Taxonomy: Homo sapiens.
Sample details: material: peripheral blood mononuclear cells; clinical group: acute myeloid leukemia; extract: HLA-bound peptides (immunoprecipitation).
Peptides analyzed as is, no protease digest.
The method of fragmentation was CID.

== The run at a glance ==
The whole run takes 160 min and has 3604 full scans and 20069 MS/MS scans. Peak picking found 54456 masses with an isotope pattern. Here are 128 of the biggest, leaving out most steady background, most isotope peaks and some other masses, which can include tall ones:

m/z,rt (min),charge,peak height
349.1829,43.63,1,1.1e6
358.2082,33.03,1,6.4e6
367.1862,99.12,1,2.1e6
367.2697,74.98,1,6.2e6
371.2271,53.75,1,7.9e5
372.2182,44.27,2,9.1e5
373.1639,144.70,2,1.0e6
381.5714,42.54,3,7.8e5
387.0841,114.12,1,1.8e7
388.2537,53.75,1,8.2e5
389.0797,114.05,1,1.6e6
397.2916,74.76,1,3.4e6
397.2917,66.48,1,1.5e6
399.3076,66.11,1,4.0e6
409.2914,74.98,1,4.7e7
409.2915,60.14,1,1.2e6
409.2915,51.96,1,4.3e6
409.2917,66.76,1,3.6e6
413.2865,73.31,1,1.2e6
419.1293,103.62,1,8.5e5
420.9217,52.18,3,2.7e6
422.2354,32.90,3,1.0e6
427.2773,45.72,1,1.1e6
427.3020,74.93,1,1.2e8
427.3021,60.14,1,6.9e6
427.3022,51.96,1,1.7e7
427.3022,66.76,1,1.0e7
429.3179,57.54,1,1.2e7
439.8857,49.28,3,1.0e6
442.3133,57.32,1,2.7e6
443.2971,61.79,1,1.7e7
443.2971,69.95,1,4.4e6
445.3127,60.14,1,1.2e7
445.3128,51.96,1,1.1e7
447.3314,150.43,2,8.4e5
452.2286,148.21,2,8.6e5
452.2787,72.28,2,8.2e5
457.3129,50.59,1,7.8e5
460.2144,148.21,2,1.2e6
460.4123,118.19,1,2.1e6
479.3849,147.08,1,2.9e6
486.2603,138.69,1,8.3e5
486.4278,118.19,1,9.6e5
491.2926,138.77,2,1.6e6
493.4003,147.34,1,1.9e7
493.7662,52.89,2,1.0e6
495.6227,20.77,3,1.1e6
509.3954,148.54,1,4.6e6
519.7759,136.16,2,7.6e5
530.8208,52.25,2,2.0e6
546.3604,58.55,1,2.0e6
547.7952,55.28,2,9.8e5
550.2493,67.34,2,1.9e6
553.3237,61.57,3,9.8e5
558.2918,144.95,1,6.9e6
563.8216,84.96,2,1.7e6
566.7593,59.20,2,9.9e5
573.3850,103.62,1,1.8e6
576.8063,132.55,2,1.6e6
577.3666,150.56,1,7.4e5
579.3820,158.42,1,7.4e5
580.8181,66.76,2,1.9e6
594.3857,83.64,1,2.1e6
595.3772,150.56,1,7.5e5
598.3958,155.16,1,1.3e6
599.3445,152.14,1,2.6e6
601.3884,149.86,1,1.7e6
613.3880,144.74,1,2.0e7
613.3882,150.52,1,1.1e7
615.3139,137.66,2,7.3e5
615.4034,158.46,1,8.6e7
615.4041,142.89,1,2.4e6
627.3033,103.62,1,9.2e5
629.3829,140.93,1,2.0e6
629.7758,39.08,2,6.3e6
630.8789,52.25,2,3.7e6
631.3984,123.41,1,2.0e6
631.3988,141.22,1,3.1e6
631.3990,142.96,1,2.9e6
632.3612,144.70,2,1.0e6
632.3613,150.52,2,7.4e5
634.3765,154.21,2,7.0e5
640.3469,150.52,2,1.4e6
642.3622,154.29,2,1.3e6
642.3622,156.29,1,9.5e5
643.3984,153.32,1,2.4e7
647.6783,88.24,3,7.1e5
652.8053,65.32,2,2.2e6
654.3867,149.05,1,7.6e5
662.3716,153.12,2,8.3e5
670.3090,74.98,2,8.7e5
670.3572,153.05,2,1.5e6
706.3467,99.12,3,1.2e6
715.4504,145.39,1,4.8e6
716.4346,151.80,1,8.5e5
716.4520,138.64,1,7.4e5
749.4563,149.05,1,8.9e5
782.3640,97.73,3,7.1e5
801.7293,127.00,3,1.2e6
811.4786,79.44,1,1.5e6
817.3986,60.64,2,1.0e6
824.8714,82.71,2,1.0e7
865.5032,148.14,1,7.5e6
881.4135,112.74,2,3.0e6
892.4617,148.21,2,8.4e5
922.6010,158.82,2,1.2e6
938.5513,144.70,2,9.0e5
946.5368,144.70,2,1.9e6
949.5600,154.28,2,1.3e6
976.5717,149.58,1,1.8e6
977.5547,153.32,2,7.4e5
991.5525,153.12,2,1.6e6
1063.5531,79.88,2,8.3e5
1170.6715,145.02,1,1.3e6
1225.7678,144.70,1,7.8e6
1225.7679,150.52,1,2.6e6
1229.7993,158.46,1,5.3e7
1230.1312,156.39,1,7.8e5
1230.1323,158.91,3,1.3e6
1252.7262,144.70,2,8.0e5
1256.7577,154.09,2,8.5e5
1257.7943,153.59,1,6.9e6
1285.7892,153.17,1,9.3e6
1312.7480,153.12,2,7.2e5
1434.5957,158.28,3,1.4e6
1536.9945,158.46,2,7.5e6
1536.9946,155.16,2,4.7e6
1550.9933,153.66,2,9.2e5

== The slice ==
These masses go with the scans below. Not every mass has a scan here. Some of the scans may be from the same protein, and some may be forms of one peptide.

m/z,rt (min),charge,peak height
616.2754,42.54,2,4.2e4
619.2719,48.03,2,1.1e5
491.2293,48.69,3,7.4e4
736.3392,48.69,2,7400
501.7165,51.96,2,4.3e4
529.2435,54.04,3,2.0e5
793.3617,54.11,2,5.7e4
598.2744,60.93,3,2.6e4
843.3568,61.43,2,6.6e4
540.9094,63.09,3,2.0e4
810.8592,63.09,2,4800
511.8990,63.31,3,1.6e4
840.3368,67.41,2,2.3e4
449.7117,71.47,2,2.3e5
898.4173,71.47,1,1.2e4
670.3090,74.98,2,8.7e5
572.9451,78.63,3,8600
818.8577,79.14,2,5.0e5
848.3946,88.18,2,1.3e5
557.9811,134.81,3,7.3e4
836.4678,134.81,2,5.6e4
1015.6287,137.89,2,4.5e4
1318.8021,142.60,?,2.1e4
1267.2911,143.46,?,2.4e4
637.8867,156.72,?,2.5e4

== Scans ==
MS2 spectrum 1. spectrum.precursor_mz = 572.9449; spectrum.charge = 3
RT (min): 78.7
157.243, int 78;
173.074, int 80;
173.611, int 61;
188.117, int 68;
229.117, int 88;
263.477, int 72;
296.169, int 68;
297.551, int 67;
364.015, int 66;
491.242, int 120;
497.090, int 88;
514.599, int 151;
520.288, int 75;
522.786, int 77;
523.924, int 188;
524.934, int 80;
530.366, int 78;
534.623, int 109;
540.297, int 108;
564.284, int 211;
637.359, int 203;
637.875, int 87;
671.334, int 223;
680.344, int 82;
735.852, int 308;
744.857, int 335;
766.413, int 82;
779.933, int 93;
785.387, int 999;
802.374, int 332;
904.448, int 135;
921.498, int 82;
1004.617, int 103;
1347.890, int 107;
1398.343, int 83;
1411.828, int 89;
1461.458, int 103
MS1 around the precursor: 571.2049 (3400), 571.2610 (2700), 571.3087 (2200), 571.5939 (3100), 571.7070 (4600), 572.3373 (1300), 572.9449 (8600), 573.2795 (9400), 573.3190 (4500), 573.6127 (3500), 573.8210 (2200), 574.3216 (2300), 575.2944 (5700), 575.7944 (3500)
Identified fragments: y10 2+ at 680.344 | y11 2+ at 744.857 | y12 2+ at 802.374 | b2 at 229.117 | b10 2+ at 671.334 | b11 2+ at 735.852 | b12 2+ at 785.387
Putative peptide: LDEFQKKWHEEVE, 98%
Source protein: Apolipoprotein A-I (APOA1, P15497, Bos taurus), a common contaminant

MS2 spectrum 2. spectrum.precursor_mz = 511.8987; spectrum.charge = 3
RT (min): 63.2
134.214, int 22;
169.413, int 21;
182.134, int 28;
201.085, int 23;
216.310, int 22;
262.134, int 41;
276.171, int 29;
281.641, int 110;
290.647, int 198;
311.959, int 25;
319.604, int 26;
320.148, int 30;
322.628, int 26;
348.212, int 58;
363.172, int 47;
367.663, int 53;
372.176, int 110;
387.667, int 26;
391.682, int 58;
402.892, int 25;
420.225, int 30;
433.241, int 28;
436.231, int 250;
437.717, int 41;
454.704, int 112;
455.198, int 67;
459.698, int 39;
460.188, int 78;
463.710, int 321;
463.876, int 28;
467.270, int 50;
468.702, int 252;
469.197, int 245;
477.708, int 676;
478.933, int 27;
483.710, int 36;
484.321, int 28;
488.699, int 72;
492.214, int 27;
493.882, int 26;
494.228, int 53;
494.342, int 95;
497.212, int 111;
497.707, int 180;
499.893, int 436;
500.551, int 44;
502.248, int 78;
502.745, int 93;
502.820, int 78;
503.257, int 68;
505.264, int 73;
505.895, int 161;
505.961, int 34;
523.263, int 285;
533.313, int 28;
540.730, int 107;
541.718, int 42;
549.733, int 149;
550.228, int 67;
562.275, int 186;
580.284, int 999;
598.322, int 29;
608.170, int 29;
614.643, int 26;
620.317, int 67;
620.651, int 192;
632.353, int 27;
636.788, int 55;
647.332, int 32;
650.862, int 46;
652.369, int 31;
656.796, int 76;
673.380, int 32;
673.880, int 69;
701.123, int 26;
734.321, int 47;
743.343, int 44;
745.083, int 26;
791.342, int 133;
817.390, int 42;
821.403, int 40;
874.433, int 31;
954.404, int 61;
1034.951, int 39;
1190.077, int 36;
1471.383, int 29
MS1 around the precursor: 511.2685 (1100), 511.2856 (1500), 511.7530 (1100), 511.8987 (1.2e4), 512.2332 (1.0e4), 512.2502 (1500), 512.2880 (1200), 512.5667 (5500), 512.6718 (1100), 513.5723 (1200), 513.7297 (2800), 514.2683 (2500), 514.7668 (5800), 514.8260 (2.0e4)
Identified fragments: y4 at 436.231 | y5 at 523.263 | y5 2+ at 262.134 | y6 at 580.284 | y6 2+ at 290.647 | y7 at 743.343 | y7 2+ at 372.176 | y13 2+ at 636.788 | b7 at 734.321 | b7 2+ at 367.663 | b8 at 791.342 | b9 at 954.404 | b9 2+ at 477.708 | b11 2+ at 549.733 | y6-H2O at 562.275 | y6-H2O 2+ at 281.641 | y7-H2O 2+ at 363.172 | y8-H2O 2+ at 391.682 | y12-NH3 2+ at 550.228 | b8-NH3 2+ at 387.667 | b9-H2O 2+ at 468.702 | b9-NH3 2+ at 469.197 | b10-H2O 2+ at 497.212 | b10-NH3 2+ at 497.707 | b11-H2O 2+ at 540.730 | precursor-H2O 3+ at 505.895
Putative peptide: NFRGGSDGYGSGRGF, 90%
Source protein: Heterogeneous nuclear ribonucleoproteins A2/B1 (HNRNPA2B1, P22626)

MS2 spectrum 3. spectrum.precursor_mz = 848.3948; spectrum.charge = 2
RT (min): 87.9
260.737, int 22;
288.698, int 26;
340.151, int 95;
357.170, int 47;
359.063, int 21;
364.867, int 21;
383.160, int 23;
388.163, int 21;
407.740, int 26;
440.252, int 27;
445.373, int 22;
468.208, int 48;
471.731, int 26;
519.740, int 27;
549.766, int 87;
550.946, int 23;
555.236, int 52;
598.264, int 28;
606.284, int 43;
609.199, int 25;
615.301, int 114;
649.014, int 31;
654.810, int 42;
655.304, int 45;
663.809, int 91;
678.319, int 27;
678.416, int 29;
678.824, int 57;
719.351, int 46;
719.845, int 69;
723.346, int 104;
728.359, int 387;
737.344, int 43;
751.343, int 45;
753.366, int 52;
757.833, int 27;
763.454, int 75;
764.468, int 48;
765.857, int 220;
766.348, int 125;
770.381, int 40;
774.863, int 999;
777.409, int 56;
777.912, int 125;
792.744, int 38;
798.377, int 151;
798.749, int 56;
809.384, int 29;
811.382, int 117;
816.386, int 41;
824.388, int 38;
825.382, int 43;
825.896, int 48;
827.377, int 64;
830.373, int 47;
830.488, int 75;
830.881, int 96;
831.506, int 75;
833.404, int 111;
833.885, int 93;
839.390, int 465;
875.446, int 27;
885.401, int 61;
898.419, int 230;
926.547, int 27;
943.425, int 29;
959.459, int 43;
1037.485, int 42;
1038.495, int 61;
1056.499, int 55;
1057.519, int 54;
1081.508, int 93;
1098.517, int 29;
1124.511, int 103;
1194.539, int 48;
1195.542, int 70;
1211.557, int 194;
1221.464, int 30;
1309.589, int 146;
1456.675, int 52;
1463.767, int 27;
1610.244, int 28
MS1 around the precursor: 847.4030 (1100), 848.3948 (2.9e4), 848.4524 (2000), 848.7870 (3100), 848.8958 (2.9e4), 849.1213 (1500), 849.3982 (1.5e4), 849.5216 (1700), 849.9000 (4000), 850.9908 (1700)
Identified fragments: y6 at 598.264 | y8 at 811.382 | y9 at 898.419 | y13 2+ at 678.824 | y14 2+ at 728.359 | b3 at 340.151 | b4 at 468.208 | b5 at 555.236 | b7 at 798.377 | b8 at 885.401 | b10 at 1098.517 | b10 2+ at 549.766 | b13 2+ at 663.809 | b14 2+ at 737.344 | b15 2+ at 765.857 | y10-NH3 at 1037.485 | y11-NH3 at 1124.511 | y12-NH3 at 1211.557 | y12-NH3 2+ at 606.284 | y14-H2O 2+ at 719.351 | y14-NH3 2+ at 719.845 | b10-NH3 at 1081.508 | b12-H2O at 1194.539 | b12-NH3 at 1195.542 | b13-NH3 at 1309.589 | b13-H2O 2+ at 654.810 | b13-NH3 2+ at 655.304 | b14-NH3 at 1456.675 | a7 at 770.381 | precursor-H2O 2+ at 839.390
Putative peptide: [Gln->pyro-Glu]-QEVQSSRSGRGGNFGF, 99%
Source protein: Heterogeneous nuclear ribonucleoproteins A2/B1 (HNRNPA2B1, P22626)

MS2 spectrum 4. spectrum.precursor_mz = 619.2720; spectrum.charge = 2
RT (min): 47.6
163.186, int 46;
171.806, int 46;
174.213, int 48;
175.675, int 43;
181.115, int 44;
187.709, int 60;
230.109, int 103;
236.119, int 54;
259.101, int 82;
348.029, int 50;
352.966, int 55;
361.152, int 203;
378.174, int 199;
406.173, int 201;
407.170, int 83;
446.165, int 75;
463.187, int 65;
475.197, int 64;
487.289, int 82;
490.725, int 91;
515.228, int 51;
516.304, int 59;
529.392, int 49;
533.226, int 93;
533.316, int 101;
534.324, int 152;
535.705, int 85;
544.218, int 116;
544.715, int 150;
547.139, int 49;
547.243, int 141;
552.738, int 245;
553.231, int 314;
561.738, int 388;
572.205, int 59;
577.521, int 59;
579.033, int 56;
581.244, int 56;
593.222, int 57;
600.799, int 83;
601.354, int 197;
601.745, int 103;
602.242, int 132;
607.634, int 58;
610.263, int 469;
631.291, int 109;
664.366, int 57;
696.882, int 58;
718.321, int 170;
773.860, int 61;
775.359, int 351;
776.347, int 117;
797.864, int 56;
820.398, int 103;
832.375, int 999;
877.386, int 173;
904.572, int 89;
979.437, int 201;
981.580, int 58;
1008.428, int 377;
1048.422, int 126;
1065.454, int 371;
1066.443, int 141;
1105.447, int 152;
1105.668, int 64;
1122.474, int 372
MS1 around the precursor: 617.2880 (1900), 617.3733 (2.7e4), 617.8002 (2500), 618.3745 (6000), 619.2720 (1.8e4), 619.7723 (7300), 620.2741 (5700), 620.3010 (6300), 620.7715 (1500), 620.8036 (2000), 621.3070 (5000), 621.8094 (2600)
Identified fragments: y3 at 230.109 | y4 at 361.152 | y5 at 475.197 | y6 at 631.291 | y7 at 718.321 | y8 at 775.359 | y9 at 832.375 | y10 at 979.437 | y11 2+ at 547.243 | b3 at 259.101 | b4 at 406.173 | b5 at 463.187 | b9 at 877.386 | b10 at 1008.428 | b11 at 1065.454 | b11 2+ at 533.226 | b12 at 1122.474 | b12 2+ at 561.738 | b5-NH3 at 446.165 | b11-NH3 at 1048.422 | b12-NH3 at 1105.447 | b12-H2O 2+ at 552.738 | b12-NH3 2+ at 553.231 | a4 at 378.174 | precursor-H2O 2+ at 610.263
Putative peptide: SGNFGGSRNMGGP, 99%
Source protein: Heterogeneous nuclear ribonucleoproteins A2/B1 (HNRNPA2B1, P22626)

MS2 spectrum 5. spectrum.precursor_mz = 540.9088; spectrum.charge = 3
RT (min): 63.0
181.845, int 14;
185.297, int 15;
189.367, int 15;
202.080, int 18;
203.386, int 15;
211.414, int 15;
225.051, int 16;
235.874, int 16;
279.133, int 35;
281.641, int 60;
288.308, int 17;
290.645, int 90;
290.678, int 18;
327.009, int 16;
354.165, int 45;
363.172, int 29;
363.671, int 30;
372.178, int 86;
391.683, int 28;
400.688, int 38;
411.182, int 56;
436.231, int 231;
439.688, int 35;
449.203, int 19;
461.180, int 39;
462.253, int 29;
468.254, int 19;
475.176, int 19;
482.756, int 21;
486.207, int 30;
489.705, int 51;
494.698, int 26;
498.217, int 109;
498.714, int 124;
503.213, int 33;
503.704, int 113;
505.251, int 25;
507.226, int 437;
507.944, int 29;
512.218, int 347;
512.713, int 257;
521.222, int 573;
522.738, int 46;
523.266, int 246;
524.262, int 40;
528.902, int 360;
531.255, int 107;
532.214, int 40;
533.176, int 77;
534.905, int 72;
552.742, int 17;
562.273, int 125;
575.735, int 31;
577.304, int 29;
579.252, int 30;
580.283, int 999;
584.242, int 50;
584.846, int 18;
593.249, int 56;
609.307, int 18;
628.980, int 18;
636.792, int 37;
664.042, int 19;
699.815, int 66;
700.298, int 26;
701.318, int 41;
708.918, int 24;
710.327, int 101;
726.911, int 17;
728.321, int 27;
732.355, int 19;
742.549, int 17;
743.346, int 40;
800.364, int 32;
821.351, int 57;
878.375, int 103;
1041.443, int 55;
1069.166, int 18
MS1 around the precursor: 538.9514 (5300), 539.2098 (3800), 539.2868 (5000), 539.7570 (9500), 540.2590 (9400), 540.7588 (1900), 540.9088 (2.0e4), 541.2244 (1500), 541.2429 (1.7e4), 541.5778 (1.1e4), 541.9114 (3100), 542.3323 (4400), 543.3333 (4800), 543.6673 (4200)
Compared with scan 2, the neutral mass is about 87.03 Da heavier. Shared peaks include that scan's y4, y5, y6, y6 2+, y7, y7 2+ and y13 2+. Shifted by that mass, divided by the ion's charge: scan 2's b7 to 821.351 (b8 here), b7 2+ to 411.182 (b8 2+ here), b8 to 878.375 (b9 here), b9 to 1041.443 (b10 here), b9 2+ to 521.222 (b10 2+ here).
Identified fragments: y4 at 436.231 | y5 at 523.266 | y6 at 580.283 | y6 2+ at 290.645 | y7 at 743.346 | y7 2+ at 372.178 | y8 at 800.364 | y8 2+ at 400.688 | y13 2+ at 636.792 | y14 2+ at 710.327 | b2 at 202.080 | b4 at 505.251 | b5 at 562.273 | b5 2+ at 281.641 | b8 at 821.351 | b8 2+ at 411.182 | b9 at 878.375 | b9 2+ at 439.688 | b10 at 1041.443 | b10 2+ at 521.222 | b12 2+ at 593.249 | b14 2+ at 699.815 | b15 2+ at 728.321 | y7-H2O 2+ at 363.172 | y8-H2O 2+ at 391.683 | y14-H2O 2+ at 701.318 | b10-H2O 2+ at 512.218 | b10-NH3 2+ at 512.713 | b12-H2O 2+ at 584.242 | precursor-H2O 3+ at 534.905
Putative peptide: SNFRGGSDGYGSGRGF, 99%
Source protein: Heterogeneous nuclear ribonucleoproteins A2/B1 (HNRNPA2B1, P22626)

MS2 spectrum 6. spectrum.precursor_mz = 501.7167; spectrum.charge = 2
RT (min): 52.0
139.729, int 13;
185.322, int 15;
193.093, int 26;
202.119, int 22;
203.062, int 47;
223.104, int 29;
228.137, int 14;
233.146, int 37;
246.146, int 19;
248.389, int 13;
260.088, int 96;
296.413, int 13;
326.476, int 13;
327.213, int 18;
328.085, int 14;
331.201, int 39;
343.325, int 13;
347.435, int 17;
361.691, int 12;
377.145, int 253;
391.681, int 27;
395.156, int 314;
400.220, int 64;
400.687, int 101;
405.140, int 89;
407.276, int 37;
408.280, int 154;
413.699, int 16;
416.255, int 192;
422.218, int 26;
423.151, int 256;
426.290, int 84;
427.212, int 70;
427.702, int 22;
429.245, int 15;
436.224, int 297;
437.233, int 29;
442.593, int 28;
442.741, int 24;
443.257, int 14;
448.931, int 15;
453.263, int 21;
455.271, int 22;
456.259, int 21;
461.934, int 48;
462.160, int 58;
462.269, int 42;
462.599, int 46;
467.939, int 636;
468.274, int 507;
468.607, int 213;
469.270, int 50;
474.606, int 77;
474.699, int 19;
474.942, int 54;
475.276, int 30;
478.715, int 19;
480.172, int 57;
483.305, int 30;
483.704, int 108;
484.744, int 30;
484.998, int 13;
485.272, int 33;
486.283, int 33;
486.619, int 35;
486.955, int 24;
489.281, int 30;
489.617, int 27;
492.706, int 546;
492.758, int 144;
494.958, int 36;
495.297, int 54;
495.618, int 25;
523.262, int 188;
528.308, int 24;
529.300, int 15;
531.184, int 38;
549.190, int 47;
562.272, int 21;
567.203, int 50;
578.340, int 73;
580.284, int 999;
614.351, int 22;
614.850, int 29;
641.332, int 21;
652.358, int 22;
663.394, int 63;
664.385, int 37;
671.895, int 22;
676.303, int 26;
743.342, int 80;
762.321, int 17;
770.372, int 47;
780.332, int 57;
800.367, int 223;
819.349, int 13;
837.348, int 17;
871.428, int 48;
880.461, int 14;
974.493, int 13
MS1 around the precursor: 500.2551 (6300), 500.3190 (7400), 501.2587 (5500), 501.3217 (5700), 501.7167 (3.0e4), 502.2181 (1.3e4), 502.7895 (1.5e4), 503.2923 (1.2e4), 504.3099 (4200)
Relative to scan 2, the neutral mass is about 531.26 Da lighter. Recurring here: scan 2's y5, y6 and y7. Shifted by that mass: that scan's b8 to 260.088 (b3 here), b9 to 423.151 (b4 here).
Identified fragments: y2 at 223.104 | y5 at 523.262 | y6 at 580.284 | y7 at 743.342 | y8 at 800.367 | y8 2+ at 400.687 | b3 at 260.088 | b4 at 423.151 | b5 at 480.172 | b6 at 567.203 | b8 at 780.332 | b9 at 837.348 | y6-H2O at 562.272 | y8-H2O 2+ at 391.681 | b4-H2O at 405.140 | b5-H2O at 462.160 | b6-H2O at 549.190 | b8-H2O at 762.321 | a4 at 395.156 | precursor-H2O 2+ at 492.706
Putative peptide: SDGYGSGRGF, 99%
Source protein: Heterogeneous nuclear ribonucleoproteins A2/B1 (HNRNPA2B1, P22626)

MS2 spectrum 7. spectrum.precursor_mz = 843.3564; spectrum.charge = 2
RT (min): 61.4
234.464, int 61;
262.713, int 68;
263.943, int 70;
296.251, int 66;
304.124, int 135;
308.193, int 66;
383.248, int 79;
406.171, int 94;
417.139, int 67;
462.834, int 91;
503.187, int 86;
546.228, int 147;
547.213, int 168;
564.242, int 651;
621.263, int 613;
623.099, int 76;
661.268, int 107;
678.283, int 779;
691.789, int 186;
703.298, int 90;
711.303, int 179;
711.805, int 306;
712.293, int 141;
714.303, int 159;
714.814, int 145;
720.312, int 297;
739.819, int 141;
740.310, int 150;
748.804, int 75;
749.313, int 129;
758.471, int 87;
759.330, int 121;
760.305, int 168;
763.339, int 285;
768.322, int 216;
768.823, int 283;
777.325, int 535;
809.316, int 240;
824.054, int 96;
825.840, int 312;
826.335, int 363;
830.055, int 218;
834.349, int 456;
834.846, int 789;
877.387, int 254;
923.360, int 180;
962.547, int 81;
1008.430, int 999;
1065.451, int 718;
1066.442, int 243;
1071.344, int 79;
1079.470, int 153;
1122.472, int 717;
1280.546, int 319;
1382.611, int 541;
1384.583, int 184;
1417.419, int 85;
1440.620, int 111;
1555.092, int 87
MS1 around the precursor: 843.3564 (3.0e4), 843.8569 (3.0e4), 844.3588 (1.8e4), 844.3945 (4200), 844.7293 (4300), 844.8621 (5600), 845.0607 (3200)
Against scan 4, this peptide measures about 448.17 Da heavier. Recurring here: that scan's b4, b9, b10, b11 and b12. Shifted by that mass: scan 4's y3 to 678.283 (y8 here), y4 to 809.316 (y9 here), y5 to 923.360 (y10 here), y6 to 1079.470 (y11 here), y9 to 1280.546 (y14 here).
Identified fragments: y4 at 304.124 | y6 at 564.242 | y7 at 621.263 | y8 at 678.283 | y9 at 809.316 | y10 at 923.360 | y11 at 1079.470 | y14 at 1280.546 | y15 2+ at 714.303 | b4 at 406.171 | b8 at 763.339 | b9 at 877.387 | b10 at 1008.430 | b11 at 1065.451 | b12 at 1122.472 | b14 at 1382.611 | b14 2+ at 691.789 | b15 2+ at 720.312 | b17 2+ at 777.325 | y6-NH3 at 547.213 | y8-NH3 at 661.268 | b6-NH3 at 503.187 | b15-H2O 2+ at 711.303 | b15-NH3 2+ at 711.805 | b16-H2O 2+ at 739.819 | b16-NH3 2+ at 740.310 | b17-H2O 2+ at 768.322 | b17-NH3 2+ at 768.823 | precursor-H2O 2+ at 834.349 | precursor-NH3 2+ at 834.846
Putative peptide: SGNFGGSRNMGGPYGGGN, 99%
Source protein: Heterogeneous nuclear ribonucleoproteins A2/B1 (HNRNPA2B1, P22626)

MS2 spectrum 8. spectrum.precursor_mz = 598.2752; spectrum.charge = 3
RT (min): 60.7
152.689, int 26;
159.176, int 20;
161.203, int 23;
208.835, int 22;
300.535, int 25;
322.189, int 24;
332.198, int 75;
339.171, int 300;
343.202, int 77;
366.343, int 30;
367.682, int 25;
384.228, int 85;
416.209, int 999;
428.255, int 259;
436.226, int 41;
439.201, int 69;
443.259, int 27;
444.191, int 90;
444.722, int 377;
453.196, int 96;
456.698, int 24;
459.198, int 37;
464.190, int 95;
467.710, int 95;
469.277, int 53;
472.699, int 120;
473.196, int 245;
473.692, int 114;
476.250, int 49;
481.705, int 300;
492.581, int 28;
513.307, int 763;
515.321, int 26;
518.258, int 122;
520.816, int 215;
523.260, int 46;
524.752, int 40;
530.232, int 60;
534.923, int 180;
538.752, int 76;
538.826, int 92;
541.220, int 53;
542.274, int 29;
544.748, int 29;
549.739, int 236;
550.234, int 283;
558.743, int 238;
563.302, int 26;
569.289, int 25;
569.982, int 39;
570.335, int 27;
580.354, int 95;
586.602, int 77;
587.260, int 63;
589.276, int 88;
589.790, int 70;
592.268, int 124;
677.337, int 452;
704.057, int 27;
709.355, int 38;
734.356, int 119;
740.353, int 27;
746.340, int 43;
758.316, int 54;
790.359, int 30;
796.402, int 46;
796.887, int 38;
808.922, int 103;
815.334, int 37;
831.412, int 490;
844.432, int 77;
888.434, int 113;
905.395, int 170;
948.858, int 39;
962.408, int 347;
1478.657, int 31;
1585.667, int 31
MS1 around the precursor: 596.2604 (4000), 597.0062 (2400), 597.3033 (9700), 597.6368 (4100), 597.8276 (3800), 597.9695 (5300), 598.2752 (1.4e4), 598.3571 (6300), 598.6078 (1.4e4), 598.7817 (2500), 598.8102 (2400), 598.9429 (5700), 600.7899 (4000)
Identified fragments: y2 at 322.189 | y3 at 436.226 | y4 at 523.260 | y6 at 677.337 | y6 2+ at 339.171 | y7 at 734.356 | y7 2+ at 367.682 | y8 at 831.412 | y8 2+ at 416.209 | y9 at 888.434 | y9 2+ at 444.722 | y10 2+ at 518.258 | b6 at 530.232 | b7 at 587.260 | b9 at 758.316 | b10 at 905.395 | b10 2+ at 453.196 | b11 at 962.408 | b11 2+ at 481.705 | b13 2+ at 558.743 | b10-H2O 2+ at 444.191 | b11-H2O 2+ at 472.699 | b11-NH3 2+ at 473.196 | b13-H2O 2+ at 549.739 | b13-NH3 2+ at 550.234 | precursor-H2O 3+ at 592.268
Putative peptide: GDSRGGGGNFGPGPGSNFR, 99%
Source protein: Heterogeneous nuclear ribonucleoproteins A2/B1 (HNRNPA2B1, P22626)

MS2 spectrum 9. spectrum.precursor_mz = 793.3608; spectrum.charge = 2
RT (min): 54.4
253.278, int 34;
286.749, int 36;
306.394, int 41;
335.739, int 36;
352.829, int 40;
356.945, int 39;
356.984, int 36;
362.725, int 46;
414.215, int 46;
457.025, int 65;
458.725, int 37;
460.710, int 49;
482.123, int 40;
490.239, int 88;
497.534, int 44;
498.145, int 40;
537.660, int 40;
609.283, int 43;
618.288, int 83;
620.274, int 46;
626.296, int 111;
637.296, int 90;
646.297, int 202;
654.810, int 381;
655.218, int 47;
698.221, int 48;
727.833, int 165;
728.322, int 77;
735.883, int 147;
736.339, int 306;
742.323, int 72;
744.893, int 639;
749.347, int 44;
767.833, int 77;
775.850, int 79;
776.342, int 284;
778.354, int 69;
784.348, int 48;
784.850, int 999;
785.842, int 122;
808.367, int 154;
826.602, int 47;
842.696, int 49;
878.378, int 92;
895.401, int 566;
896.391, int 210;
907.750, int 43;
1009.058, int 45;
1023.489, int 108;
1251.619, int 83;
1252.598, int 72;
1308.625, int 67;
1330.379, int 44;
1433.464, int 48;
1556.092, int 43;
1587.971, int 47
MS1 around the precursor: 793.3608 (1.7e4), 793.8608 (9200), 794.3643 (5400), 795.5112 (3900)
Identified fragments: y5 at 490.239 | y6 at 637.296 | y8 at 808.367 | y9 at 895.401 | y10 at 1023.489 | y12 2+ at 626.296 | y13 at 1308.625 | y13 2+ at 654.810 | y14 2+ at 736.339 | b7 at 778.354 | y6-NH3 at 620.274 | y9-NH3 at 878.378 | y13-NH3 2+ at 646.297 | y14-NH3 2+ at 727.833 | precursor-H2O 2+ at 784.348 | precursor-NH3 2+ at 784.850 | int. GPMK at 414.215
Putative peptide: NYGPMKSGNFGGSRN, 99%
Source protein: Heterogeneous nuclear ribonucleoproteins A2/B1 (HNRNPA2B1, P22626)

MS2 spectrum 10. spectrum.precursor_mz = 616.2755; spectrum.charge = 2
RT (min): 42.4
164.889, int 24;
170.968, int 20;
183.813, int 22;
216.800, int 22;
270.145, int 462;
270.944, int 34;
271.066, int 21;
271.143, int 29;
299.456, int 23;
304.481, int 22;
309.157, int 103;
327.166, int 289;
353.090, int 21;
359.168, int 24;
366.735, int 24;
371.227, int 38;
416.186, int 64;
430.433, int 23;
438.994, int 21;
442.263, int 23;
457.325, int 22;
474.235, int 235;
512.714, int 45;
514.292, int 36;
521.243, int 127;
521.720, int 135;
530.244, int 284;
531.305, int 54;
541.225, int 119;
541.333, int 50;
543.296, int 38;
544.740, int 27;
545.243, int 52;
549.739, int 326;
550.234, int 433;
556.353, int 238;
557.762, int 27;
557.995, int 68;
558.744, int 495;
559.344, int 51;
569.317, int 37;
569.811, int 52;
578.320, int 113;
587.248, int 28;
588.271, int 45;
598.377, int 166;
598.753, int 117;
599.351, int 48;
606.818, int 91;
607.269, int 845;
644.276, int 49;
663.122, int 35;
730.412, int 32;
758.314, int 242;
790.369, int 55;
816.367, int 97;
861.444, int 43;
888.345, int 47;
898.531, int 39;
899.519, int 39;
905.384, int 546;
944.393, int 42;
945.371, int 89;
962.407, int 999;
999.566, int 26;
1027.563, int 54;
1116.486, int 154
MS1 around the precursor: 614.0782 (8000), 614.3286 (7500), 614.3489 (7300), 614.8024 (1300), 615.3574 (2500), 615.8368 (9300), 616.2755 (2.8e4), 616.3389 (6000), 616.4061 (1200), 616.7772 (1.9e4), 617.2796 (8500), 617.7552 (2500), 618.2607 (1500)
Against scan 8, this peptide measures about 561.27 Da lighter. Recurring here: that scan's b7, b9, b10, b11 and b13 2+. Moved by the same mass: that scan's y8 to 270.145 (y3 here), y9 to 327.166 (y4 here).
Identified fragments: y3 at 270.145 | y4 at 327.166 | y5 at 474.235 | y6 at 588.271 | y10 at 816.367 | b4 at 416.186 | b7 at 587.248 | b8 at 644.276 | b9 at 758.314 | b10 at 905.384 | b11 at 962.407 | b12 2+ at 530.244 | b13 at 1116.486 | b13 2+ at 558.744 | y4-H2O at 309.157 | y12-H2O 2+ at 521.243 | b10-NH3 at 888.345 | b11-H2O at 944.393 | b11-NH3 at 945.371 | b12-NH3 2+ at 521.720 | b13-H2O 2+ at 549.739 | b13-NH3 2+ at 550.234 | precursor-H2O 2+ at 607.269 | int. DSR at 359.168
Putative peptide: GDSRGGGGNFGPGP, 99%
Source protein: Heterogeneous nuclear ribonucleoproteins A2/B1 (HNRNPA2B1, P22626)

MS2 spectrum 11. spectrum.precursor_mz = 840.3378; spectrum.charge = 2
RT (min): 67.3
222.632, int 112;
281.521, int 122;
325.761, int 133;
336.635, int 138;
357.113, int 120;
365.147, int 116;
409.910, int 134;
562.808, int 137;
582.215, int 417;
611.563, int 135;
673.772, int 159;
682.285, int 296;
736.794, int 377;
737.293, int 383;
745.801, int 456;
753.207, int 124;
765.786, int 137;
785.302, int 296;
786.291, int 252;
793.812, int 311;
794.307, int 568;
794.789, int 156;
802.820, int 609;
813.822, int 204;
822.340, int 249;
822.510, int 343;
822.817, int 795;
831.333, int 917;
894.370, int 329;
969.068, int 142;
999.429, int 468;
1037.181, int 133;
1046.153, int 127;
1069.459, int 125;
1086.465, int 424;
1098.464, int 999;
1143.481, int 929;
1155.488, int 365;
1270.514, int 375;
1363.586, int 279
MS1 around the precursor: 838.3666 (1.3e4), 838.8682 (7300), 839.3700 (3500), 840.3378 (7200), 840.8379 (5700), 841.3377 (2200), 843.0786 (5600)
Identified fragments: y6 at 582.215 | y10 at 999.429 | y11 at 1086.465 | y12 at 1143.481 | y14 at 1363.586 | y14 2+ at 682.285 | b10 at 894.370 | b12 at 1098.464 | b13 at 1155.488 | b14 at 1270.514 | b16 2+ at 745.801 | b17 2+ at 802.820 | y14-NH3 2+ at 673.772 | b16-H2O 2+ at 736.794 | b16-NH3 2+ at 737.293 | b17-H2O 2+ at 793.812 | b17-NH3 2+ at 794.307 | precursor-H2O 2+ at 831.333 | int. GYGS at 365.147
Putative peptide: GGSDGYGSGRGFGDGYNG, 99%
Source protein: Heterogeneous nuclear ribonucleoproteins A2/B1 (HNRNPA2B1, P22626)

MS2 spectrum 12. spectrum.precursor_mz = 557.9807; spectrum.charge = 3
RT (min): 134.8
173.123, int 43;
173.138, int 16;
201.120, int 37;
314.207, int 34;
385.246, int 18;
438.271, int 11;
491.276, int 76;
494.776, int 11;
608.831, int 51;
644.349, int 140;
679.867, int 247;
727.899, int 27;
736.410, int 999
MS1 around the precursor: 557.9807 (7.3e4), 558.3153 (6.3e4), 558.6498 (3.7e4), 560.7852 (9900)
Identified fragments: y9 2+ at 494.776 | y11 2+ at 608.831 | y12 2+ at 644.349 | y13 2+ at 679.867 | y14 2+ at 736.410 | y14 3+ at 491.276 | b3 at 314.207 | b4 at 385.246 | y14-NH3 2+ at 727.899 | b5-H2O at 438.271
Putative peptide: SILAAIDEASKKLNAQ, 90%
Source protein: Apolipoprotein A-I (APOA1, P15497, Bos taurus), a common contaminant

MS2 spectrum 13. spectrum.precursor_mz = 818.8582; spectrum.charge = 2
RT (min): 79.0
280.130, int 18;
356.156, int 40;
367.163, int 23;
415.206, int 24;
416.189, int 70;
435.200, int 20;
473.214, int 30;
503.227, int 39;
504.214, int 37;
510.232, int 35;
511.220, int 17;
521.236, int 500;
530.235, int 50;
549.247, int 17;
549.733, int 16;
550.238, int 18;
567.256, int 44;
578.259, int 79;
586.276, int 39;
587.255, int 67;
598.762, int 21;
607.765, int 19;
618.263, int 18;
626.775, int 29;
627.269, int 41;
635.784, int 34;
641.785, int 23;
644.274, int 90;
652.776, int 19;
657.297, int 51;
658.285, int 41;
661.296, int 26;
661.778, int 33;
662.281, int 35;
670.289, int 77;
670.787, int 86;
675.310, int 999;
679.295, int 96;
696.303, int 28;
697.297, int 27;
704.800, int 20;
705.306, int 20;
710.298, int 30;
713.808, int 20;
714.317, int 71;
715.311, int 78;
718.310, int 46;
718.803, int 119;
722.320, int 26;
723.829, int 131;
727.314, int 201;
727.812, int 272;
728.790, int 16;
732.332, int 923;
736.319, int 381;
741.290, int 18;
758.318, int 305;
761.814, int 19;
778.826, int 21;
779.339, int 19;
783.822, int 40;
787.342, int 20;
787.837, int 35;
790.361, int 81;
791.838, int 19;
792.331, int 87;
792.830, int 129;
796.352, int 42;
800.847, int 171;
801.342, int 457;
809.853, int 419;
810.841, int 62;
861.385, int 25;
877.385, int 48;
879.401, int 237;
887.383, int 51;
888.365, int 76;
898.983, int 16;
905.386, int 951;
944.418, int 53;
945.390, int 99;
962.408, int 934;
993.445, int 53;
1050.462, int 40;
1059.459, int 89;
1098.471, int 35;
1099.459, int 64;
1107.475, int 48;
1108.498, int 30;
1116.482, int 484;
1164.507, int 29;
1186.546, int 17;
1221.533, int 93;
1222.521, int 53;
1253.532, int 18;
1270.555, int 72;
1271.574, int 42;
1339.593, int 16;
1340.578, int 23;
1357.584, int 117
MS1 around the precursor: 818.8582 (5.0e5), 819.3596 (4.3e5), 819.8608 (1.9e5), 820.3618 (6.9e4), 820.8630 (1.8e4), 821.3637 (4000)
Compared with scan 8, the neutral mass is about 156.10 Da lighter. Recurring here: scan 8's b6, b7, b9, b10 and b11. Moved by the same mass: scan 8's y3 to 280.130 (y2 here), y4 to 367.163 (y3 here), y6 to 521.236 (y5 here), y7 to 578.259 (y6 here), y8 to 675.310 (y7 here).
Identified fragments: y2 at 280.130 | y3 at 367.163 | y5 at 521.236 | y6 at 578.259 | y7 at 675.310 | y8 at 732.332 | y9 at 879.401 | y10 at 993.445 | y11 at 1050.462 | y12 at 1107.475 | y13 at 1164.507 | y14 at 1221.533 | b4 at 416.189 | b5 at 473.214 | b6 at 530.235 | b7 at 587.255 | b8 at 644.274 | b9 at 758.318 | b10 at 905.386 | b11 at 962.408 | b12 at 1059.459 | b13 at 1116.482 | b15 at 1270.555 | b15 2+ at 635.784 | b16 at 1357.584 | b16 2+ at 679.295 | b17 2+ at 736.319 | y5-H2O at 503.227 | y5-NH3 at 504.214 | y7-H2O at 657.297 | y7-NH3 at 658.285 | y8-H2O at 714.317 | y8-NH3 at 715.311 | y9-H2O at 861.385 | y16-H2O 2+ at 723.829 | b9-NH3 at 741.290 | b10-H2O at 887.383 | b10-NH3 at 888.365 | b11-NH3 at 945.390 | b13-H2O at 1098.471 | b13-NH3 at 1099.459 | b13-H2O 2+ at 549.733 | b14-NH3 2+ at 598.762 | b15-NH3 at 1253.532 | b15-H2O 2+ at 626.775 | b15-NH3 2+ at 627.269 | b16-H2O 2+ at 670.289 | b16-NH3 2+ at 670.787 | b17-H2O 2+ at 727.314 | b17-NH3 2+ at 727.812 | a10 at 877.385 | precursor-H2O 2+ at 809.853 | int. PGSN at 356.156 | int. PGPGSN at 510.232 | b13-H2O 2+ isotope at 550.238
Putative peptide: GDSRGGGGNFGPGPGSNF, 99%
Source protein: Heterogeneous nuclear ribonucleoproteins A2/B1 (HNRNPA2B1, P22626)

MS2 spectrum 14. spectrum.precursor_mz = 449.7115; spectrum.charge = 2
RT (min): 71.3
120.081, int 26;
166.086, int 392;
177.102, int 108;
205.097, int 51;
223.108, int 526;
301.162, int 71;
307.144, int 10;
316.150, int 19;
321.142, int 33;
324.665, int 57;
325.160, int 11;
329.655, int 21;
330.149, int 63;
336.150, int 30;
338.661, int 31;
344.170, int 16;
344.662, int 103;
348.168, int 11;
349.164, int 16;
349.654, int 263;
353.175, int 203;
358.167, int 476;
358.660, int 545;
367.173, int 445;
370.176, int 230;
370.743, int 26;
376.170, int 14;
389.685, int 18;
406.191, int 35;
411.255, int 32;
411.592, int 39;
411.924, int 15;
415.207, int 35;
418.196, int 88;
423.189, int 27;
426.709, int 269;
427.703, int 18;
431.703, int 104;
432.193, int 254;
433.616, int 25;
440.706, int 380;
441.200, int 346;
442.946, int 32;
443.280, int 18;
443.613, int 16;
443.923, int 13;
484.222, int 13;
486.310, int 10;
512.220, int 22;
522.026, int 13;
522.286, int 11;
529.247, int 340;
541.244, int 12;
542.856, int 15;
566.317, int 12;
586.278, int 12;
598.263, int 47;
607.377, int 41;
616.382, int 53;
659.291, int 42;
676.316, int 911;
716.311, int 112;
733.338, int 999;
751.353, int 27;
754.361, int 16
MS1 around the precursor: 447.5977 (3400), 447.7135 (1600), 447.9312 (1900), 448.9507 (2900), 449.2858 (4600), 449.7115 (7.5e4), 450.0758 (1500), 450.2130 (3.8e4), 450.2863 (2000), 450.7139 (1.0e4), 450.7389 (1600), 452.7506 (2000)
Compared with scan 3, this peptide measures about 797.37 Da lighter. Shared peaks include that scan's y6. Shifted by that mass, divided by the ion's charge: that scan's b14 2+ to 338.661 (b7 2+ here), b15 2+ to 367.173 (b8 2+ here).
Identified fragments: y1 at 166.086 | y2 at 223.108 | y3 at 370.176 | y4 at 484.222 | y5 at 541.244 | y6 at 598.263 | y7 at 754.361 | y8 2+ at 406.191 | b3 at 301.162 | b5 at 415.207 | b6 at 529.247 | b7 at 676.316 | b7 2+ at 338.661 | b8 at 733.338 | b8 2+ at 367.173 | y2-H2O at 205.097 | b6-NH3 at 512.220 | b7-NH3 at 659.291 | b7-H2O 2+ at 329.655 | b7-NH3 2+ at 330.149 | b8-NH3 at 716.311 | b8-H2O 2+ at 358.167 | b8-NH3 2+ at 358.660 | precursor-H2O 2+ at 440.706 | precursor-NH3 2+ at 441.200 | imm(F) at 120.081
Putative peptide: SGRGGNFGF, 99%
Source protein: Heterogeneous nuclear ribonucleoproteins A2/B1 (HNRNPA2B1, P22626)

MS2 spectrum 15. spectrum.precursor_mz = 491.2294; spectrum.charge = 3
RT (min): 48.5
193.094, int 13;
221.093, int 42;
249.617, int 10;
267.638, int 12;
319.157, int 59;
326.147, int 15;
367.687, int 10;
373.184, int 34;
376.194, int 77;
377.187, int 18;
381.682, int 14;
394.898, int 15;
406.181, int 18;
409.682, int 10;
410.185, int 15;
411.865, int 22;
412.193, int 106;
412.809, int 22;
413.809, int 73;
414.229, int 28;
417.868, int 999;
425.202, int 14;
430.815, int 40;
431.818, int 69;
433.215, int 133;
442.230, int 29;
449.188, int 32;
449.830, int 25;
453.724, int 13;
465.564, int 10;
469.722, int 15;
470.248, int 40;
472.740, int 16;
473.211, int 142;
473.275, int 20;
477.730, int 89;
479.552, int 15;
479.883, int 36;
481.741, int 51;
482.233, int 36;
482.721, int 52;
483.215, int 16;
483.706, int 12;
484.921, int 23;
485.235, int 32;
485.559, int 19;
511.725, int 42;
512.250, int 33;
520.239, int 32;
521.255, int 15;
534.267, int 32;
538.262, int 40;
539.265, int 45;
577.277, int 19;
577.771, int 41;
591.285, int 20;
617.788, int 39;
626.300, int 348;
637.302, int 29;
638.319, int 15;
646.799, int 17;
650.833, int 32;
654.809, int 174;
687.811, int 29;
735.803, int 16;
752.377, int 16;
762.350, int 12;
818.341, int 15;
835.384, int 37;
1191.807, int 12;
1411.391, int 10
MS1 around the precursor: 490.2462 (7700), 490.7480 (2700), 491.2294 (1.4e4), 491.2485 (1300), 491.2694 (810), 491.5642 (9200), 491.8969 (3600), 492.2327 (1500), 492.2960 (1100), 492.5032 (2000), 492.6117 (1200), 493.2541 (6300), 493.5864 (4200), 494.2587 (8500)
Against scan 9, the neutral mass is about 114.04 Da lighter. Shared peaks include scan 9's y6, y12 2+ and y13 2+. Shifted by that mass: scan 9's y5 to 376.194 (y3 here).
Identified fragments: y3 at 376.194 | y4 at 433.215 | y6 at 637.302 | y6 2+ at 319.157 | y10 2+ at 512.250 | y11 2+ at 577.771 | y12 2+ at 626.300 | y12 3+ at 417.868 | y13 2+ at 654.809 | b2 at 221.093 | b4 at 449.188 | b5 at 577.277 | b8 at 835.384 | b10 2+ at 520.239 | y5-NH3 at 473.211 | y12-NH3 2+ at 617.788 | b8-NH3 at 818.341 | b8-NH3 2+ at 409.682 | b9-H2O 2+ at 482.721 | b9-NH3 2+ at 483.215 | b10-NH3 2+ at 511.725 | a2 at 193.094 | precursor-NH3 3+ at 485.559
Putative peptide: YGPMKSGNFGGSRN, 99%
Source protein: Heterogeneous nuclear ribonucleoproteins A2/B1 (HNRNPA2B1, P22626)

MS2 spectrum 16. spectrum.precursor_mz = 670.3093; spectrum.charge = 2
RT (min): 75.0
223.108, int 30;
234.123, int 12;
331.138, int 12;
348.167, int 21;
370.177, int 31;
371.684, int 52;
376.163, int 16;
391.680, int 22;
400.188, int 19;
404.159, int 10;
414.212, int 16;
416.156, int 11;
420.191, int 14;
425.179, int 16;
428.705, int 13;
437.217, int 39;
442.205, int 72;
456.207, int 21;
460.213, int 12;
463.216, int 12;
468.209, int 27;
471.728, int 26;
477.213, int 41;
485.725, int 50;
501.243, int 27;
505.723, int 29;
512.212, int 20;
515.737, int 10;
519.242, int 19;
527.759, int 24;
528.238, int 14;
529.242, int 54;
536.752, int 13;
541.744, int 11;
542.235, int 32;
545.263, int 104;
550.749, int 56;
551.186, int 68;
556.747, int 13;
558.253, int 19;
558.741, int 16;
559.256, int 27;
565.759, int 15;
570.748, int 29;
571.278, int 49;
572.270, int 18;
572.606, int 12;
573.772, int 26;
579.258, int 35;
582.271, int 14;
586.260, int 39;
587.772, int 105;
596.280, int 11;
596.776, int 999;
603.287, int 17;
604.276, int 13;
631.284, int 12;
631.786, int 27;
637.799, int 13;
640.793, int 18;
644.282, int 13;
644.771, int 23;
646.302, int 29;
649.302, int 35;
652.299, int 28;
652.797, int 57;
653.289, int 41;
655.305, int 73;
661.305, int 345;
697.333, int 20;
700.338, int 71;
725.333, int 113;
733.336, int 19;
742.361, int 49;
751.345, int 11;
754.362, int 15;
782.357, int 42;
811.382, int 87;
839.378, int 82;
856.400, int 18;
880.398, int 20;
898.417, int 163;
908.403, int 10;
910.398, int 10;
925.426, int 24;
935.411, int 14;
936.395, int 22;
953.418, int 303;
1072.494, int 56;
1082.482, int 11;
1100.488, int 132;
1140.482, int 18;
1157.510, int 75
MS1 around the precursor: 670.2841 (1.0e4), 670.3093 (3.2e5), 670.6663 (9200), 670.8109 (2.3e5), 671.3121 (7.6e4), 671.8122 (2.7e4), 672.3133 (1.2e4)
Compared with scan 3, this peptide measures about 356.17 Da lighter. Shared peaks include that scan's y8 and y9. Moved by the same mass, divided by the ion's charge: that scan's b7 to 442.205 (b4 here), b8 to 529.242 (b5 here), b10 to 742.361 (b7 here), b10 2+ to 371.684 (b7 2+ here), b13 2+ to 485.725 (b10 2+ here).
Identified fragments: y2 at 223.108 | y3 at 370.177 | y7 at 754.362 | y8 at 811.382 | y9 at 898.417 | y10 2+ at 527.759 | y11 2+ at 571.278 | b4 at 442.205 | b5 at 529.242 | b6 at 586.260 | b7 at 742.361 | b7 2+ at 371.684 | b9 at 856.400 | b9 2+ at 428.705 | b10 2+ at 485.725 | b11 2+ at 559.256 | b12 2+ at 587.772 | y9-H2O at 880.398 | b4-NH3 at 425.179 | b5-NH3 at 512.212 | b7-NH3 at 725.333 | b8-NH3 at 782.357 | b8-NH3 2+ at 391.680 | b9-NH3 at 839.378 | b9-NH3 2+ at 420.191 | b10-NH3 at 953.418 | b10-NH3 2+ at 477.213 | b11-NH3 at 1100.488 | b11-NH3 2+ at 550.749 | b12-NH3 at 1157.510 | b12-NH3 2+ at 579.258 | a4 at 414.212 | a5 at 501.243 | precursor-H2O 2+ at 661.305 | int. GGNF at 376.163
Putative peptide: [Gln->pyro-Glu]-QSSRSGRGGNFGF, 99%
Source protein: Heterogeneous nuclear ribonucleoproteins A2/B1 (HNRNPA2B1, P22626)

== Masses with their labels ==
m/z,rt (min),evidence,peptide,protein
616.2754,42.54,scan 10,GDSRGGGGNFGPGP,HNRNPA2B1
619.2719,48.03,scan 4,SGNFGGSRNMGGP,HNRNPA2B1
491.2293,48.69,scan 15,YGPMKSGNFGGSRN,HNRNPA2B1
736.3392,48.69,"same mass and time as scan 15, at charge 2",YGPMKSGNFGGSRN,HNRNPA2B1
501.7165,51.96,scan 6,SDGYGSGRGF,HNRNPA2B1
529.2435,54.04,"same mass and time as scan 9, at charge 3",NYGPMKSGNFGGSRN,HNRNPA2B1
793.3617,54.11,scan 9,NYGPMKSGNFGGSRN,HNRNPA2B1
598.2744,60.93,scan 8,GDSRGGGGNFGPGPGSNFR,HNRNPA2B1
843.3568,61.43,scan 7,SGNFGGSRNMGGPYGGGN,HNRNPA2B1
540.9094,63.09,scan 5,SNFRGGSDGYGSGRGF,HNRNPA2B1
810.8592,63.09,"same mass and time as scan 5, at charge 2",SNFRGGSDGYGSGRGF,HNRNPA2B1
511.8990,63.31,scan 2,NFRGGSDGYGSGRGF,HNRNPA2B1
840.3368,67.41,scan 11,GGSDGYGSGRGFGDGYNG,HNRNPA2B1
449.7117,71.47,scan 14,SGRGGNFGF,HNRNPA2B1
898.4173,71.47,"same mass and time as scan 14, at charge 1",SGRGGNFGF,HNRNPA2B1
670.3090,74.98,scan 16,[Gln->pyro-Glu]-QSSRSGRGGNFGF,HNRNPA2B1
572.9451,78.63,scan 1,LDEFQKKWHEEVE,"APOA1 of Bos taurus, a contaminant"
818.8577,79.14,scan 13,GDSRGGGGNFGPGPGSNF,HNRNPA2B1
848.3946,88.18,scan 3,[Gln->pyro-Glu]-QEVQSSRSGRGGNFGF,HNRNPA2B1
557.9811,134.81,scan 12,SILAAIDEASKKLNAQ,"APOA1 of Bos taurus, a contaminant"
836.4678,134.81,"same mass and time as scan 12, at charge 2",SILAAIDEASKKLNAQ,"APOA1 of Bos taurus, a contaminant"
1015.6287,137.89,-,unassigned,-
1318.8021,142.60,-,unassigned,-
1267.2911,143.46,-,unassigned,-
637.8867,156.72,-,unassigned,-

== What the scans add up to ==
- Scans 1 and 12: 2 peptides of Apolipoprotein A-I (APOA1, P15497, Bos taurus), a common contaminant. These scans cover residues 124-136 and 250-265 of its 265 residues.
- Scans 2, 3, 4, 5, 6, 7, 8, 9, 10, 11, 13, 14, 15 and 16: 14 peptides of Heterogeneous nuclear ribonucleoproteins A2/B1 (HNRNPA2B1, P22626). These scans cover residues 194-246 and 312-335 of its 353 residues.